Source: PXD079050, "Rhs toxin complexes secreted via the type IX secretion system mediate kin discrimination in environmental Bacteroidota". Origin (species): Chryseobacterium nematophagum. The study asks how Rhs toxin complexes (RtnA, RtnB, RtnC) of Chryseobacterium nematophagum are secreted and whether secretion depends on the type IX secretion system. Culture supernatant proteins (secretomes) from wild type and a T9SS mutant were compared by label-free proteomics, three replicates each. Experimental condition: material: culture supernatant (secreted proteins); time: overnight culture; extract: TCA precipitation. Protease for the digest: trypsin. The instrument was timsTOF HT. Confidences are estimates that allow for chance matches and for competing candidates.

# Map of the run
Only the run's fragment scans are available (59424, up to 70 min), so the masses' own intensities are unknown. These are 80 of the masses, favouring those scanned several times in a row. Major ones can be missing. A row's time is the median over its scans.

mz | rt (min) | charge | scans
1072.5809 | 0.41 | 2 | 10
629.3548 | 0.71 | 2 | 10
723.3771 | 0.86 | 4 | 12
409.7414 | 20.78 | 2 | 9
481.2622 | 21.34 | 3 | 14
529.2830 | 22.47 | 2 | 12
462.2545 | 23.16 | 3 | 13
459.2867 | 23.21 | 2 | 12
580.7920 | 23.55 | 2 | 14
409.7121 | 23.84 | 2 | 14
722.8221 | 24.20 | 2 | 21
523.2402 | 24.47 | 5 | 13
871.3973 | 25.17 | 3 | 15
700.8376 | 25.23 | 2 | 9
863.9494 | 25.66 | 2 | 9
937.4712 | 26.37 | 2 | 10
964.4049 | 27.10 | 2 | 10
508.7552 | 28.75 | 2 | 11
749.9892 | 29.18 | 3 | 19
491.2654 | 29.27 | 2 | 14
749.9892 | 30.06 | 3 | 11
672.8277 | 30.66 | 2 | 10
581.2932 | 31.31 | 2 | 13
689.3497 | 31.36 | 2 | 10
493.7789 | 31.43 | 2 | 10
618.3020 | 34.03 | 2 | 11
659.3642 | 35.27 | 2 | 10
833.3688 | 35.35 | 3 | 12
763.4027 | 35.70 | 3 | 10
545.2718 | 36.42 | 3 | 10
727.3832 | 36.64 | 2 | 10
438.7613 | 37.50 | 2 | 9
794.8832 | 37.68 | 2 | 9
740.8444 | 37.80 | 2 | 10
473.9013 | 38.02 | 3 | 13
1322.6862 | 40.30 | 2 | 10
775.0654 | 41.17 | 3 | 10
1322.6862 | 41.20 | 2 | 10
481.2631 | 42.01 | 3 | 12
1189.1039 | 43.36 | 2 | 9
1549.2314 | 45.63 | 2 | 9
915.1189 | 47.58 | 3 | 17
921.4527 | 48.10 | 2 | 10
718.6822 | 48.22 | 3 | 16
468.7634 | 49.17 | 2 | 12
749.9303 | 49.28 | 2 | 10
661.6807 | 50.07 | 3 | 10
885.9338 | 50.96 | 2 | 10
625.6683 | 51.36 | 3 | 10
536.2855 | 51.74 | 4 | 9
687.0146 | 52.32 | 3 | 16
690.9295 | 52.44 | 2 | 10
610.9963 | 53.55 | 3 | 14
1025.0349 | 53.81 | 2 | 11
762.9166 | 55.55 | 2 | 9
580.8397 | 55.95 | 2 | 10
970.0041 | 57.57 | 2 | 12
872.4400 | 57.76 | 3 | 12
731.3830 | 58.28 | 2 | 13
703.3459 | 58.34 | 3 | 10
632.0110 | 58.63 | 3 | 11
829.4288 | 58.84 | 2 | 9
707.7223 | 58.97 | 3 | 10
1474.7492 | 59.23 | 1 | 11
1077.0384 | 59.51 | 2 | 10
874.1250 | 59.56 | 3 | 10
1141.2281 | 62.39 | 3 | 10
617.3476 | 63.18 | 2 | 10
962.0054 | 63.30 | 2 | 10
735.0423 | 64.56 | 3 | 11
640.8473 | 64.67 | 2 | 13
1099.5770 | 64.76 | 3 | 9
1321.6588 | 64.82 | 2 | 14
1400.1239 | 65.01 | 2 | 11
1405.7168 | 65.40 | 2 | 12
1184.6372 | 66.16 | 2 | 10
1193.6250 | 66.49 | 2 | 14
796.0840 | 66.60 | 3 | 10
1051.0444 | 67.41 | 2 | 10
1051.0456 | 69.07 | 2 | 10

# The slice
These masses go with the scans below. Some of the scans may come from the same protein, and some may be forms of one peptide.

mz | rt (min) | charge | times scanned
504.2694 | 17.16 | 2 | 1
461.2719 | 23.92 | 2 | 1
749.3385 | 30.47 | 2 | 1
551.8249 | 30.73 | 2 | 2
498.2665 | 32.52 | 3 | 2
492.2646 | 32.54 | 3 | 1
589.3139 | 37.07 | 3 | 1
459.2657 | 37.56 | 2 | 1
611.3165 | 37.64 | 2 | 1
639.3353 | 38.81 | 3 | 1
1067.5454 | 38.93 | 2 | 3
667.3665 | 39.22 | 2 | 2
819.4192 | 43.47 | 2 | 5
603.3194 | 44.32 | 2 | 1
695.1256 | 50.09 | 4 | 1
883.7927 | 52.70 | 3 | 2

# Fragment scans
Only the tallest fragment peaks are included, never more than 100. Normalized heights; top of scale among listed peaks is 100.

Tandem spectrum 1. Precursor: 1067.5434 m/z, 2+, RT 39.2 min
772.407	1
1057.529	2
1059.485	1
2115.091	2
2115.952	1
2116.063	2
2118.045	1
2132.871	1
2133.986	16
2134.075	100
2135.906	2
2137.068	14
Fragment annotation: 772.41 = b7; 1057.53 = b10; 2134.08 = precursor
Suggested sequence: MKVLANDGLDQSGIDSLTEK
Assignment confidence: 60%
From: 3-phosphoglycerate dehydrogenase (D1632_09050, A0A3M7LE32), if the peptide is right

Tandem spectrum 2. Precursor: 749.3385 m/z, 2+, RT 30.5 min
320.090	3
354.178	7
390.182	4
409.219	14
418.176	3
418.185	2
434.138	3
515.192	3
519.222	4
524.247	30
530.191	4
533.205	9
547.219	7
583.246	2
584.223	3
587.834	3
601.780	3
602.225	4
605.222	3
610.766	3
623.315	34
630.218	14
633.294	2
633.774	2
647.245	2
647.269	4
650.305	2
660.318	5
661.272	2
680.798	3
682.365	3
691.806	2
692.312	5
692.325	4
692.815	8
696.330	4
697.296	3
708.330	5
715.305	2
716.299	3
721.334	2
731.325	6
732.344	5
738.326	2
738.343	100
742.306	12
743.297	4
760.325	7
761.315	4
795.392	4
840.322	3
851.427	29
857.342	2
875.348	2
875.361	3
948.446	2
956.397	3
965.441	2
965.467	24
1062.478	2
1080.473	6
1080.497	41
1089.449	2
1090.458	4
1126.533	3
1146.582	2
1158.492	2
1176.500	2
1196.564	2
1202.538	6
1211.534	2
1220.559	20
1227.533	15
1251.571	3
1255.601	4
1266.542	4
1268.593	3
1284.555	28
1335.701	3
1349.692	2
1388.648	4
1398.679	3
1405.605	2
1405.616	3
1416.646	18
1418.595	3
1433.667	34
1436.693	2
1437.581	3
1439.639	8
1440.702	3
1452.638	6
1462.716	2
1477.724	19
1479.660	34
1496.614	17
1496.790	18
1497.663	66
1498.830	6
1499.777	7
Fragment annotation: 320.09 = int. GM(ox)D; 354.18 = b5-CH4SO; 390.18 = a5; 409.22 = y3; 418.18 = b5; 434.14 = int. GM(ox)DN; 515.19 = b6-H2O; 524.25 = y4; 533.21 = b6; 583.25 = b7-CH4SO; 623.32 = y5; 630.22 = b7-NH3; 633.77 = y11-H2O^2+; 647.25 = b7; 660.32 = y12-CH4SO^2+; 692.31 = y12^2+; 696.33 = b8-CH4SO; 738.34 = y6; 743.30 = b8-NH3; 760.33 = b8; 851.43 = y7; 857.34 = b9-H2O; 875.36 = b9; 948.45 = y8-NH3; 965.47 = y8; 1062.48 = y9-H2O; 1080.50 = y9; 1089.45 = b11; 1220.56 = y11-CH4SO; 1227.53 = y10; 1266.54 = y11-H2O; 1284.56 = y11; 1497.66 = precursor
Suggested sequence: GGVGM(ox)DNIDVDYAR
Assignment confidence: 99%
From: 3-phosphoglycerate dehydrogenase (D1632_09050, A0A3M7LE32)

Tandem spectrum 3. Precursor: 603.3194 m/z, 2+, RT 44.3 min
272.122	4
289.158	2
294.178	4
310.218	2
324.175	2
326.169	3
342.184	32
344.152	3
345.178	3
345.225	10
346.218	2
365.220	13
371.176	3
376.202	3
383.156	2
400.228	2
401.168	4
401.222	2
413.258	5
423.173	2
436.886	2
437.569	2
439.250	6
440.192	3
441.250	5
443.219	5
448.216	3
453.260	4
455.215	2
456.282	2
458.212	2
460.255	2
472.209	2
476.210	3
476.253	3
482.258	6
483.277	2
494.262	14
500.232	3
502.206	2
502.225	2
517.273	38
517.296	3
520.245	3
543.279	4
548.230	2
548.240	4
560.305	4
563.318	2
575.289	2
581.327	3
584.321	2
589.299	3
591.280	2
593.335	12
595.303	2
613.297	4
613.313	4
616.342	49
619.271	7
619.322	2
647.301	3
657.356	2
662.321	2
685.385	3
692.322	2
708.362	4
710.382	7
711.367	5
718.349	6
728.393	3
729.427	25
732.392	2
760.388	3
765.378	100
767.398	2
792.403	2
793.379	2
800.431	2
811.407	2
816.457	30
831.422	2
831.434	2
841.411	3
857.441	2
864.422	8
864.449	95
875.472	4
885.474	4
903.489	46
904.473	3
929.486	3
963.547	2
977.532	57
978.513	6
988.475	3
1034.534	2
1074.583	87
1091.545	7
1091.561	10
Fragment annotation: 272.12 = int. VGD; 324.18 = b3-H2O; 342.18 = b3; 365.22 = y3; 401.17 = int. GDVE; 413.26 = a4; 441.25 = b4; 476.25 = y4-H2O; 482.26 = int. PLVGD; 494.26 = y4; 581.33 = int. PLVGDV; 593.34 = y5; 613.30 = b6; 708.36 = y6; 765.38 = y7; 841.41 = b8; 864.45 = y8; 977.53 = y9; 988.48 = b9; 1074.58 = y10
Suggested sequence: MPLVGDVEFAK
Assignment confidence: 99%
From: 3-phosphoglycerate dehydrogenase (D1632_09050, A0A3M7LE32)

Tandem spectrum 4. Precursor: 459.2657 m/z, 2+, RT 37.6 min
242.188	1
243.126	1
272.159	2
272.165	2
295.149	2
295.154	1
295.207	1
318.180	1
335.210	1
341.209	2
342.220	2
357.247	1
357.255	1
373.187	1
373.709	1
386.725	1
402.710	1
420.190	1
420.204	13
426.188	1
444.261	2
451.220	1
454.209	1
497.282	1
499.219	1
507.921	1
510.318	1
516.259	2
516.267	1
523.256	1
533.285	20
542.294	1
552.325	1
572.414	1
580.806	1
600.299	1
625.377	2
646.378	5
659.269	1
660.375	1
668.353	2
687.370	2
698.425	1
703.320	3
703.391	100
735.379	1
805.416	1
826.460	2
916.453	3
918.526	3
Fragment annotation: 272.16 = b3; 420.20 = y4; 516.26 = y5-NH3; 533.29 = y5; 646.38 = y6; 703.39 = y7
Suggested sequence: TIGIIGMGR
Assignment confidence: 99%
From: 3-phosphoglycerate dehydrogenase (D1632_09050, A0A3M7LE32)

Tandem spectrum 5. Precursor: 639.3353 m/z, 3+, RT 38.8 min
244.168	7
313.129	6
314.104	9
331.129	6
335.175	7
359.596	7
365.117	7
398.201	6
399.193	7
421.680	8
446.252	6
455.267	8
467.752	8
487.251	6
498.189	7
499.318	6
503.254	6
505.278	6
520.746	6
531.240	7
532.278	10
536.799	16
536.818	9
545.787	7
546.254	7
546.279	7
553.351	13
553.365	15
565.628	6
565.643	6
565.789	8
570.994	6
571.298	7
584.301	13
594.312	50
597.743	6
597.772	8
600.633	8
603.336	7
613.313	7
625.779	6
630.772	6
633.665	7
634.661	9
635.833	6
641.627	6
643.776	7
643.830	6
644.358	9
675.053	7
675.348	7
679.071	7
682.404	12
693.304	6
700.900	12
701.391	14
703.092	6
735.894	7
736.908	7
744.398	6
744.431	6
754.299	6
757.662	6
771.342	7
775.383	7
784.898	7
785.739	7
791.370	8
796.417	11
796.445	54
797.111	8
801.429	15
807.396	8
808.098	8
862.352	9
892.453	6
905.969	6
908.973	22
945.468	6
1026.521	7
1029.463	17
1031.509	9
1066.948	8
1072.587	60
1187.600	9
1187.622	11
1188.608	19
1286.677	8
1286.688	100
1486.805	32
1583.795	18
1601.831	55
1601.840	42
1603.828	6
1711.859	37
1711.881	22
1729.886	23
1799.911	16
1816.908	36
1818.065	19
Fragment annotation: 455.27 = y7^2+; 536.80 = y8^2+; 553.35 = y4; 594.31 = y9^2+; 633.67 = precursor-NH3^3+; 682.40 = y5; 796.45 = y6; 801.43 = y13^2+; 908.97 = y15^2+; 1072.59 = y8; 1187.62 = y9; 1286.69 = y10; 1486.81 = y12; 1601.83 = y13; 1711.88 = y14-H2O; 1729.89 = y14; 1799.91 = y15-NH3; 1816.91 = y15
Suggested sequence: VSQDSLVDYINEHKIR
Assignment confidence: 99%
From: 3-phosphoglycerate dehydrogenase (D1632_09050, A0A3M7LE32)

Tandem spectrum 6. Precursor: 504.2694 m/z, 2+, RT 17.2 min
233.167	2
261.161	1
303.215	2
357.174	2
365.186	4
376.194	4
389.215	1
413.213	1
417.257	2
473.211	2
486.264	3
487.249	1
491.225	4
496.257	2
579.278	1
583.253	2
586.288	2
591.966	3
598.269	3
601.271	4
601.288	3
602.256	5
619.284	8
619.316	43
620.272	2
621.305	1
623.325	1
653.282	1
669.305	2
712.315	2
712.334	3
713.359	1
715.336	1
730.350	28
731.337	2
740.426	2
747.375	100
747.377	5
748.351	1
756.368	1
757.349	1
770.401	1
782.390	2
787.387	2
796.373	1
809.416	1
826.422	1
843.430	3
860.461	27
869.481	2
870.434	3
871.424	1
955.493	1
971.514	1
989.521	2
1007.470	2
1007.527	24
Fragment annotation: 233.17 = a2; 261.16 = b2; 303.22 = y2; 357.17 = int. LQD; 365.19 = y6-H2O^2+; 389.22 = b3; 417.26 = y3; 473.21 = int. DSNR; 619.32 = y5; 730.35 = y6-NH3; 747.38 = y6; 843.43 = y7-NH3; 860.46 = y7; 1007.53 = precursor
Suggested sequence: FLQDSNRK
Assignment confidence: 75%
From: 3-phosphoglycerate dehydrogenase (D1632_09050, A0A3M7LE32), if the peptide is right

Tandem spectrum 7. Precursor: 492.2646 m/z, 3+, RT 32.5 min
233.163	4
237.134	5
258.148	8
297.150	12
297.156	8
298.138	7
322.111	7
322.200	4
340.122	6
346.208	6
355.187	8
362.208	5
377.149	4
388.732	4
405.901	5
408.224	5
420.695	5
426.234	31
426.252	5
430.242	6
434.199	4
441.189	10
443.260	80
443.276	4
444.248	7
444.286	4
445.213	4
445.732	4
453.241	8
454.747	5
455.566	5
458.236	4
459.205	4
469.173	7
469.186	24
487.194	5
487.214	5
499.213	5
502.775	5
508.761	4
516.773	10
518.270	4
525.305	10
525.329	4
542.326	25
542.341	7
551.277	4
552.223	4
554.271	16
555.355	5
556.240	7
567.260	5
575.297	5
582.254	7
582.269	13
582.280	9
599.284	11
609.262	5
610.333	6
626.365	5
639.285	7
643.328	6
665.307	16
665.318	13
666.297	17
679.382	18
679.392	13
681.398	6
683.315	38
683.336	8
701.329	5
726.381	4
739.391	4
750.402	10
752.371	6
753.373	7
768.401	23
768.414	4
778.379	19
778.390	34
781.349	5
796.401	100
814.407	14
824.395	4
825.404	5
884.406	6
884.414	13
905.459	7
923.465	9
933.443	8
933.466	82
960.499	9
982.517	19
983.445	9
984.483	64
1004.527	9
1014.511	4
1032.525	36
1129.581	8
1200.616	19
Fragment annotation: none
Suggested sequence: no confident match

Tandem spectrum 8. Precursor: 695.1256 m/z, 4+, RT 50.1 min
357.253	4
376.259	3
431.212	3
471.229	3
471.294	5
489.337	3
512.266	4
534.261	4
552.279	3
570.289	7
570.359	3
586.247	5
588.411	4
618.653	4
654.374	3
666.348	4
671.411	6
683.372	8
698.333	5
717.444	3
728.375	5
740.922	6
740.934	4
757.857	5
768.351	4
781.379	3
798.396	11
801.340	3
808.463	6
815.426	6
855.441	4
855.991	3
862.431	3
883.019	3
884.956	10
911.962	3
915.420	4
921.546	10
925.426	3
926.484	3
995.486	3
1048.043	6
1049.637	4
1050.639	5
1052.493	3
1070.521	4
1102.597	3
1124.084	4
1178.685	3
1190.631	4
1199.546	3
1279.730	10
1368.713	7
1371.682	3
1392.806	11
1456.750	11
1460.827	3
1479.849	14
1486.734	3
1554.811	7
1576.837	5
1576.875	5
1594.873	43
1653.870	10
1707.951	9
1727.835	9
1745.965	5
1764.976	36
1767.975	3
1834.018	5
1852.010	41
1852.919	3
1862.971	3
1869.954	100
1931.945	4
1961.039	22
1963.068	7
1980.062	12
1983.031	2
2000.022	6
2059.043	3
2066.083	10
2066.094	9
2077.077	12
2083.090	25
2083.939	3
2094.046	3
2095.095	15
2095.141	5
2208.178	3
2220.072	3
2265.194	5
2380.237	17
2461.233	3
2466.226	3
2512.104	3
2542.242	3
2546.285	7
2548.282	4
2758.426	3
Fragment annotation: 376.26 = y3; 489.34 = y4; 552.28 = b6-H2O; 570.29 = b6; 588.41 = y5; 666.35 = b7-NH3; 683.37 = b7; 717.44 = y6; 781.38 = b8-NH3; 798.40 = b8; 921.55 = y8; 995.49 = b10-H2O; 1048.04 = y19^2+; 1049.64 = y9; 1050.64 = y9 M+1; 1052.49 = b11-H2O; 1070.52 = b11; 1124.08 = y21-H2O^2+; 1178.69 = y10; 1190.63 = y22^2+; 1279.73 = y11; 1392.81 = y12; 1479.85 = y13; 1576.88 = y14-H2O; 1594.87 = y14; 1707.95 = y15; 1764.98 = y16; 1834.02 = y17-H2O; 1852.01 = y17; 1963.07 = y18-NH3; 1980.06 = y18; 2077.08 = y19-H2O; 2095.10 = y19; 2208.18 = y20; 2265.19 = y21; 2380.24 = y22; 2548.28 = y24-NH3
Suggested sequence: VLANDGLDQSGIDSLTEKGFEVITKK
Assignment confidence: 99%
From: 3-phosphoglycerate dehydrogenase (D1632_09050, A0A3M7LE32)
Probable second peptide in the scan: TITDVVSHEFFHTVNPLK/3 at m/z 695.37, with 357.25 = y3; 431.21 = b4; 471.29 = y4; 570.36 = y5; 671.41 = y6; 1368.71 = y11; 1554.81 = y13; 1653.87 = y14; 1727.84 = b15; 1869.95 = y16; 1983.03 = y17

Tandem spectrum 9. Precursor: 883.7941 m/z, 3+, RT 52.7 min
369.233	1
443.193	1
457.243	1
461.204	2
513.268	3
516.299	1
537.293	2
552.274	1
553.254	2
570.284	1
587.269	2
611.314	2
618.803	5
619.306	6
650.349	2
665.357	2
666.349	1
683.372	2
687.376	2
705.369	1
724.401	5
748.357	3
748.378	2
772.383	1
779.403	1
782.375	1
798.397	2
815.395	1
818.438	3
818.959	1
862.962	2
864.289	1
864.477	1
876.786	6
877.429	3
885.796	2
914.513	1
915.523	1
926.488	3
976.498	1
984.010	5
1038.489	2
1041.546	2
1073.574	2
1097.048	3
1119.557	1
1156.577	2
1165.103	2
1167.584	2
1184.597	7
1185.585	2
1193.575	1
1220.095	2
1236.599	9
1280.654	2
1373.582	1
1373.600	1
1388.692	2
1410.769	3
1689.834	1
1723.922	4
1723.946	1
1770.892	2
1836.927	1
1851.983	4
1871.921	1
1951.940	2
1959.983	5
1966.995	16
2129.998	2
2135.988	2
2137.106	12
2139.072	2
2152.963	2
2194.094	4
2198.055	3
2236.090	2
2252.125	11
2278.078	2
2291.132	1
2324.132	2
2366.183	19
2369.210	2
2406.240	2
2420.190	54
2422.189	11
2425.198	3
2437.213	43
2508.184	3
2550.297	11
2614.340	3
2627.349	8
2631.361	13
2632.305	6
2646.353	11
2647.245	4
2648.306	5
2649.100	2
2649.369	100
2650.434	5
Against scan 8, this peptide measures about 128.11 Da lighter. Shared peaks include scan 8's b6, b7 and b8. Moved by the same mass: that scan's y17 to 1723.92 (y16 here), y18 to 1851.98 (y17 here), y19 to 1967.00 (y18 here), y21 to 2137.11 (y20 here), y22 to 2252.13 (y21 here).
Fragment annotation: 513.27 = b5; 552.27 = b6-H2O; 553.25 = b6-NH3; 570.28 = b6; 665.36 = b7-H2O; 666.35 = b7-NH3; 683.37 = b7; 798.40 = b8; 818.96 = y15^2+; 926.49 = y17^2+; 984.01 = y18^2+; 1723.92 = y16; 1851.98 = y17; 1967.00 = y18; 2137.11 = y20; 2252.13 = y21; 2366.18 = y22; 2420.19 = y23-NH3; 2437.21 = y23; 2550.30 = y24; 2649.37 = precursor
Suggested sequence: VLANDGLDQSGIDSLTEKGFEVITK
Assignment confidence: 90%
From: 3-phosphoglycerate dehydrogenase (D1632_09050, A0A3M7LE32)
Probable second peptide in the scan: LLPESFPEKQQLPYDLGYAYFK/3 at m/z 882.79, with 457.24 = y3; 687.38 = b6; 1236.60 = y10; 1410.77 = b12; 1959.98 = y16; 2194.09 = y18

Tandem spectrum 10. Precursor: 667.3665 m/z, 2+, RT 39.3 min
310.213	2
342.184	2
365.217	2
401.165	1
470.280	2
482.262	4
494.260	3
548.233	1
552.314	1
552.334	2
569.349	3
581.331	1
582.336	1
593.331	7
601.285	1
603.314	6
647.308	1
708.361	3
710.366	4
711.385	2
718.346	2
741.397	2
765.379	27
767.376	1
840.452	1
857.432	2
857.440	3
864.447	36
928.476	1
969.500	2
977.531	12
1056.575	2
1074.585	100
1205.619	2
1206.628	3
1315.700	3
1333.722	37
Relative to scan 3, this peptide measures about 128.09 Da heavier. Recurring here: that scan's y3, y4, y5, y6, y7, y8, y9 and y10. Moved by the same mass: that scan's b3 to 470.28 (b4 here), b4 to 569.35 (b5 here), b6 to 741.40 (b7 here), b8 to 969.50 (b9 here).
Fragment annotation: 310.21 = int. PLV; 342.18 = int. MPL; 365.22 = y3; 401.17 = int. GDVE; 470.28 = b4; 482.26 = int. PLVGD; 494.26 = y4; 569.35 = b5; 581.33 = int. PLVGDV; 593.33 = y5; 603.31 = y11^2+; 708.36 = y6; 741.40 = b7; 765.38 = y7; 864.45 = y8; 969.50 = b9; 977.53 = y9; 1056.58 = y10-H2O; 1074.59 = y10; 1205.62 = y11; 1206.63 = y11 M+1; 1333.72 = precursor
Suggested sequence: KMPLVGDVEFAK
Assignment confidence: 99%
From: 3-phosphoglycerate dehydrogenase (D1632_09050, A0A3M7LE32)

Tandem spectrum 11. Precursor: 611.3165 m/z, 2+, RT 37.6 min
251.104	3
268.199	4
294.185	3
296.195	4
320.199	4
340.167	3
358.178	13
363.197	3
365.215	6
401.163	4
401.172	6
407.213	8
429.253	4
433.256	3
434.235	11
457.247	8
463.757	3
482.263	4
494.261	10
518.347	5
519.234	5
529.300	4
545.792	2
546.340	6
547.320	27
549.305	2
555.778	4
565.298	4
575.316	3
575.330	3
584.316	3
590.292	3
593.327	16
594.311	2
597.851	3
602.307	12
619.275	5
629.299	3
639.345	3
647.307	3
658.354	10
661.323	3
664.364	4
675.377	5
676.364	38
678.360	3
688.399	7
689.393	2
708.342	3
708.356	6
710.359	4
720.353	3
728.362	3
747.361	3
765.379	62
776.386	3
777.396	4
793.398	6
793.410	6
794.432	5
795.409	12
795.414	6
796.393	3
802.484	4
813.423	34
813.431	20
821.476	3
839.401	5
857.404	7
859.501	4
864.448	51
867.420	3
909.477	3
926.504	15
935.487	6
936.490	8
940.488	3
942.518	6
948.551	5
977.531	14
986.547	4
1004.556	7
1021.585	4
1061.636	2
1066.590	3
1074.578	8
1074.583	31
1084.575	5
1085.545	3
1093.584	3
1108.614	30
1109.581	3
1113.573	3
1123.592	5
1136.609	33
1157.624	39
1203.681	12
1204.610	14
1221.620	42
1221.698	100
Against scan 3, the neutral mass is about 15.99 Da heavier. Recurring here: that scan's y3, y4, y5, y6, y7, y8, y9 and y10. Shifted by that mass: that scan's b3 to 358.18, b4 to 457.25, b6 to 629.30, b8 to 857.40.
Fragment annotation: 340.17 = b3-H2O; 358.18 = b3; 365.22 = y3; 429.25 = a4; 457.25 = b4; 482.26 = int. PLVGD; 494.26 = y4; 565.30 = b6-CH4SO; 575.32 = y5-H2O; 593.33 = y5; 602.31 = precursor-H2O^2+; 629.30 = b6; 664.36 = b7-CH4SO; 708.36 = y6; 710.36 = b7-H2O; 728.36 = b7; 747.36 = y7-H2O; 765.38 = y7; 793.41 = b8-CH4SO; 839.40 = b8-H2O; 857.40 = b8; 864.45 = y8; 977.53 = y9; 1074.58 = y10; 1221.62 = precursor
Suggested sequence: M(ox)PLVGDVEFAK
Assignment confidence: 99%
From: 3-phosphoglycerate dehydrogenase (D1632_09050, A0A3M7LE32)

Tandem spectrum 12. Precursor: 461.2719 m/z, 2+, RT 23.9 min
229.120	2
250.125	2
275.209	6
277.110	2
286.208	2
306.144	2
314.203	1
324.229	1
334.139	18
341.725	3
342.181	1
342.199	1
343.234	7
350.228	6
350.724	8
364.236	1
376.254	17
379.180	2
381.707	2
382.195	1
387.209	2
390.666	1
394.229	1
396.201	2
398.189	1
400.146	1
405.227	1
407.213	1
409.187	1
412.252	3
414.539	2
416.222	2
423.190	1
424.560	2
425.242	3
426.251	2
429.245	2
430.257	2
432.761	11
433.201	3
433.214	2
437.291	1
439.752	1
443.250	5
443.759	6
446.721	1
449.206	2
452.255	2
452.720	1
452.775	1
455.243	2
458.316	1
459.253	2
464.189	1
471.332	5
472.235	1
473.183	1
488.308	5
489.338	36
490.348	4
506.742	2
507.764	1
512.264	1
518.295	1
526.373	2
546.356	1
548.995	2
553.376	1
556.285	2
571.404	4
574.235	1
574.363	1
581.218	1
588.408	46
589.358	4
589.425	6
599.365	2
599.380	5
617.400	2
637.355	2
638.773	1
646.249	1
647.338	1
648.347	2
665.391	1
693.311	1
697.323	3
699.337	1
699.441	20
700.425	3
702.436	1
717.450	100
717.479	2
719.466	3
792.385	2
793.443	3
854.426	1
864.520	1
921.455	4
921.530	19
Relative to scan 8, this peptide measures about 1855.94 Da lighter. Recurring here: scan 8's y3, y4, y5 and y6.
Fragment annotation: 229.12 = int. EV; 275.21 = y2; 306.14 = a3; 334.14 = b3; 342.20 = int. EVI; 343.23 = int. ITK; 350.23 = y6-H2O^2+; 376.25 = y3; 432.76 = y7^2+; 433.21 = b4; 443.25 = int. EVIT; 471.33 = y4-H2O; 489.34 = y4; 588.41 = y5; 647.34 = b6; 699.44 = y6-H2O; 700.43 = y6-NH3; 717.45 = y6; 864.52 = y7
Suggested sequence: GFEVITKK
Assignment confidence: 99%
From: 3-phosphoglycerate dehydrogenase (D1632_09050, A0A3M7LE32)

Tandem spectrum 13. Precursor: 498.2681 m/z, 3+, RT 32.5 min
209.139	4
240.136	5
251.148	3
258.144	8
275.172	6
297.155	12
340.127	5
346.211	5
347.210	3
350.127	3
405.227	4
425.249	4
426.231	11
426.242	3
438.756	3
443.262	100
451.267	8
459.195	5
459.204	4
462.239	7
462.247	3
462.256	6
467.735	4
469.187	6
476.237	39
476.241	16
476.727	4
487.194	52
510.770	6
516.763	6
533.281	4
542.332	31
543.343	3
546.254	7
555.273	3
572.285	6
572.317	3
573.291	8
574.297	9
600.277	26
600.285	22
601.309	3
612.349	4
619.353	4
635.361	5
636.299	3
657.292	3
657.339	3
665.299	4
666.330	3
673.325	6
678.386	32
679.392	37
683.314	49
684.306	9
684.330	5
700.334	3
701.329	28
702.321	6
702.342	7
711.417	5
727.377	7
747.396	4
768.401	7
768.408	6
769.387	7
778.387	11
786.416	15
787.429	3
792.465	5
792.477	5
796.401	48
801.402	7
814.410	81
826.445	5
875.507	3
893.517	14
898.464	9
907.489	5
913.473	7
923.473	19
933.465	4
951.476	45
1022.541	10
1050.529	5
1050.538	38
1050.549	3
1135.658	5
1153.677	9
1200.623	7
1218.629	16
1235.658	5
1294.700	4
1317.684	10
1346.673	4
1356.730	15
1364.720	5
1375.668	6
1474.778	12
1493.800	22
Fragment annotation: 258.14 = y2-NH3; 275.17 = y2; 297.16 = int. PAQ; 340.13 = b3; 346.21 = y3; 405.23 = int. HVPA; 425.25 = y4-H2O; 426.23 = y4-NH3; 438.76 = y8-NH3^2+; 443.26 = y4; 451.27 = int. TLHV; 469.19 = b4-H2O; 476.24 = b8^2+; 487.19 = b4; 516.76 = b9-H2O^2+; 542.33 = y5; 572.29 = a5; 574.30 = b10^2+; 600.28 = b5; 679.39 = y6; 683.31 = b6-H2O; 701.33 = b6; 786.42 = a7; 792.48 = y7; 796.40 = b7-H2O; 814.41 = b7; 875.51 = y8-H2O; 893.52 = y8; 923.47 = a8; 933.47 = b8-H2O; 951.48 = b8; 1022.54 = a9; 1050.54 = b9; 1135.66 = y10-H2O; 1153.68 = y10; 1200.62 = b11-H2O; 1218.63 = b11; 1346.67 = b12
Suggested sequence: HSDFITLHVPAQK
Assignment confidence: 99%
From: 3-phosphoglycerate dehydrogenase (D1632_09050, A0A3M7LE32)

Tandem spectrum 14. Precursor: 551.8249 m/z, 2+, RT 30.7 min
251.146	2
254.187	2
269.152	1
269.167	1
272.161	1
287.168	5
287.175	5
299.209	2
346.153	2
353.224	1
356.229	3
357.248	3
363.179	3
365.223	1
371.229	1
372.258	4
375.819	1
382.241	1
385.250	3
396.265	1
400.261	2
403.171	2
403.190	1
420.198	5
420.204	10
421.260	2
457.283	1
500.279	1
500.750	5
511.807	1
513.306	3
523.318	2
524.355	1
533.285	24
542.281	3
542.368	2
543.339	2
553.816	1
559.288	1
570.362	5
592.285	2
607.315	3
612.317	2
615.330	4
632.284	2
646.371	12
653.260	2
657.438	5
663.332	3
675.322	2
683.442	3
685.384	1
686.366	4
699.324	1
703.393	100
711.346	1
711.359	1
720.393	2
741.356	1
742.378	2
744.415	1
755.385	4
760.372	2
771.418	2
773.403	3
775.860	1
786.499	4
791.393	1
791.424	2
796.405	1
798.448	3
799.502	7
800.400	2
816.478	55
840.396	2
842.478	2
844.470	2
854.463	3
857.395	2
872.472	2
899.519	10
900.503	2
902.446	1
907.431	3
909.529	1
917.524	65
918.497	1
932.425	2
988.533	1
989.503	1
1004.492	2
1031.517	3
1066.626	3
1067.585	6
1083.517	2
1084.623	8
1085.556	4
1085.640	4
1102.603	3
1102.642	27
Compared with scan 4, the neutral mass is about 185.12 Da heavier. The peaks in common include that scan's y4, y5, y6 and y7. Shifted by that mass: that scan's b3 to 457.28 (b5 here).
Fragment annotation: 272.16 = int. TIG; 287.17 = b3; 346.15 = y3-NH3; 363.18 = y3; 372.26 = a4; 382.24 = b4-H2O; 400.26 = b4; 403.17 = y4-NH3; 420.20 = y4; 457.28 = b5; 523.32 = y10^2+; 533.29 = y5; 542.37 = a6; 570.36 = b6; 646.37 = y6; 683.44 = b7; 686.37 = y7-NH3; 703.39 = y7; 816.48 = y8; 899.52 = y9-H2O; 900.50 = y9-NH3; 917.52 = y9; 1102.64 = precursor
Suggested sequence: GKTIGIIGMGR
Assignment confidence: 99%
From: 3-phosphoglycerate dehydrogenase (D1632_09050, A0A3M7LE32)

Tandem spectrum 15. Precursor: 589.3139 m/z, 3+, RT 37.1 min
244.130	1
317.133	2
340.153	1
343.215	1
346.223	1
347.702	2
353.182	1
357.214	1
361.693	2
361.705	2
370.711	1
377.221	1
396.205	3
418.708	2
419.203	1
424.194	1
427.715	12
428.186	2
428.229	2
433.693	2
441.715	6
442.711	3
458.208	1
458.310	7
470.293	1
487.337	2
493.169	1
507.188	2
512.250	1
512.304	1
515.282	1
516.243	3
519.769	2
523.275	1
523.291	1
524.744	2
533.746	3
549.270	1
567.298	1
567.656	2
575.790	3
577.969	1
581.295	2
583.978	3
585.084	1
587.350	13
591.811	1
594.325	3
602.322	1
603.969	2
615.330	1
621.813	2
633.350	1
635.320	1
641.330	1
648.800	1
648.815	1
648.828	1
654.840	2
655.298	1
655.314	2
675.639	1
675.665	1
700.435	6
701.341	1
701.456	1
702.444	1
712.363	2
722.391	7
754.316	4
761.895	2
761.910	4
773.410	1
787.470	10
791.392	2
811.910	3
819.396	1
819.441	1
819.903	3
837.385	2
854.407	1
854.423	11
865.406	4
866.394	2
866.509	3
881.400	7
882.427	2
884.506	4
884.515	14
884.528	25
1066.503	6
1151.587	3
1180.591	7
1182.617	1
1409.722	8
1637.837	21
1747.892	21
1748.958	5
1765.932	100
Fragment annotation: 244.13 = b2; 353.18 = b6-NH3^2+; 357.21 = b3; 361.69 = b6^2+; 441.72 = b7^2+; 458.21 = int. C(cam)PSL; 458.31 = y4; 470.29 = b4; 524.74 = b9-H2O^2+; 533.75 = b9^2+; 581.30 = b10-H2O^2+; 587.35 = y5; 648.83 = y11^2+; 700.44 = y6; 722.39 = b6; 761.91 = y13^2+; 787.47 = y7; 854.42 = a7; 866.51 = y8-H2O; 882.43 = b7; 884.52 = y8; 1066.50 = b9; 1409.72 = y12; 1637.84 = y14; 1765.93 = precursor
Suggested sequence: KDIIDHC(cam)PSLEIIGR
Assignment confidence: 99%
From: 3-phosphoglycerate dehydrogenase (D1632_09050, A0A3M7LE32)

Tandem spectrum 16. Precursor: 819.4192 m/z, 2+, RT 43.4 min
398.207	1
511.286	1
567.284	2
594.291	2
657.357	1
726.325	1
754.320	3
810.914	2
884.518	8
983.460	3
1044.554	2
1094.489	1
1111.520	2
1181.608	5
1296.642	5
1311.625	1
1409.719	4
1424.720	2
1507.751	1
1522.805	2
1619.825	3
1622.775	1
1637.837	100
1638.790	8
Relative to scan 15, the neutral mass is about 128.10 Da lighter. Recurring here: scan 15's y8 and y12. Shifted by that mass: that scan's b6 to 594.29 (b5 here), b7 to 754.32 (b6 here).
Fragment annotation: 594.29 = b5; 726.33 = a6; 754.32 = b6; 810.91 = precursor-NH3^2+; 884.52 = y8; 1044.55 = y9; 1181.61 = y10; 1296.64 = y11; 1409.72 = y12; 1522.81 = y13; 1637.84 = precursor
Suggested sequence: DIIDHC(cam)PSLEIIGR
Assignment confidence: 90%
From: 3-phosphoglycerate dehydrogenase (D1632_09050, A0A3M7LE32)

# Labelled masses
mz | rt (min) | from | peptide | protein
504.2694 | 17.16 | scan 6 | FLQDSNRK (uncertain) | 3-phosphoglycerate dehydrogenase (A0A3M7LE32), if the peptide is right
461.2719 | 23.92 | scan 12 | GFEVITKK | 3-phosphoglycerate dehydrogenase (A0A3M7LE32)
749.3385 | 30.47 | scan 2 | GGVGM(ox)DNIDVDYAR | 3-phosphoglycerate dehydrogenase (A0A3M7LE32)
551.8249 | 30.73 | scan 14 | GKTIGIIGMGR | 3-phosphoglycerate dehydrogenase (A0A3M7LE32)
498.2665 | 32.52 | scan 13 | HSDFITLHVPAQK | 3-phosphoglycerate dehydrogenase (A0A3M7LE32)
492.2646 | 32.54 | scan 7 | unassigned | -
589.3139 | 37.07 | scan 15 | KDIIDHC(cam)PSLEIIGR | 3-phosphoglycerate dehydrogenase (A0A3M7LE32)
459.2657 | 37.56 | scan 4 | TIGIIGMGR | 3-phosphoglycerate dehydrogenase (A0A3M7LE32)
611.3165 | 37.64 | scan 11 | M(ox)PLVGDVEFAK | 3-phosphoglycerate dehydrogenase (A0A3M7LE32)
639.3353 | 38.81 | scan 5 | VSQDSLVDYINEHKIR | 3-phosphoglycerate dehydrogenase (A0A3M7LE32)
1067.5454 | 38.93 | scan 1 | MKVLANDGLDQSGIDSLTEK (uncertain) | 3-phosphoglycerate dehydrogenase (A0A3M7LE32), if the peptide is right
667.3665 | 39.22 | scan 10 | KMPLVGDVEFAK | 3-phosphoglycerate dehydrogenase (A0A3M7LE32)
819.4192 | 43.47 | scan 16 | DIIDHC(cam)PSLEIIGR | 3-phosphoglycerate dehydrogenase (A0A3M7LE32)
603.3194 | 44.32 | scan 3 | MPLVGDVEFAK | 3-phosphoglycerate dehydrogenase (A0A3M7LE32)
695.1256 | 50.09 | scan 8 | VLANDGLDQSGIDSLTEKGFEVITKK | 3-phosphoglycerate dehydrogenase (A0A3M7LE32)
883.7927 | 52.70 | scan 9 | VLANDGLDQSGIDSLTEKGFEVITK | 3-phosphoglycerate dehydrogenase (A0A3M7LE32)

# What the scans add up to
- Scans 2, 3, 4, 5, 8, 9, 10, 11, 12, 13, 14, 15 and 16: 12 peptides of 3-phosphoglycerate dehydrogenase (D1632_09050, A0A3M7LE32). These scans cover residues 3-44, 56-84, 122-133, 146-156 and 209-221 of its 319 residues. Scans 1 and 6 may belong here too.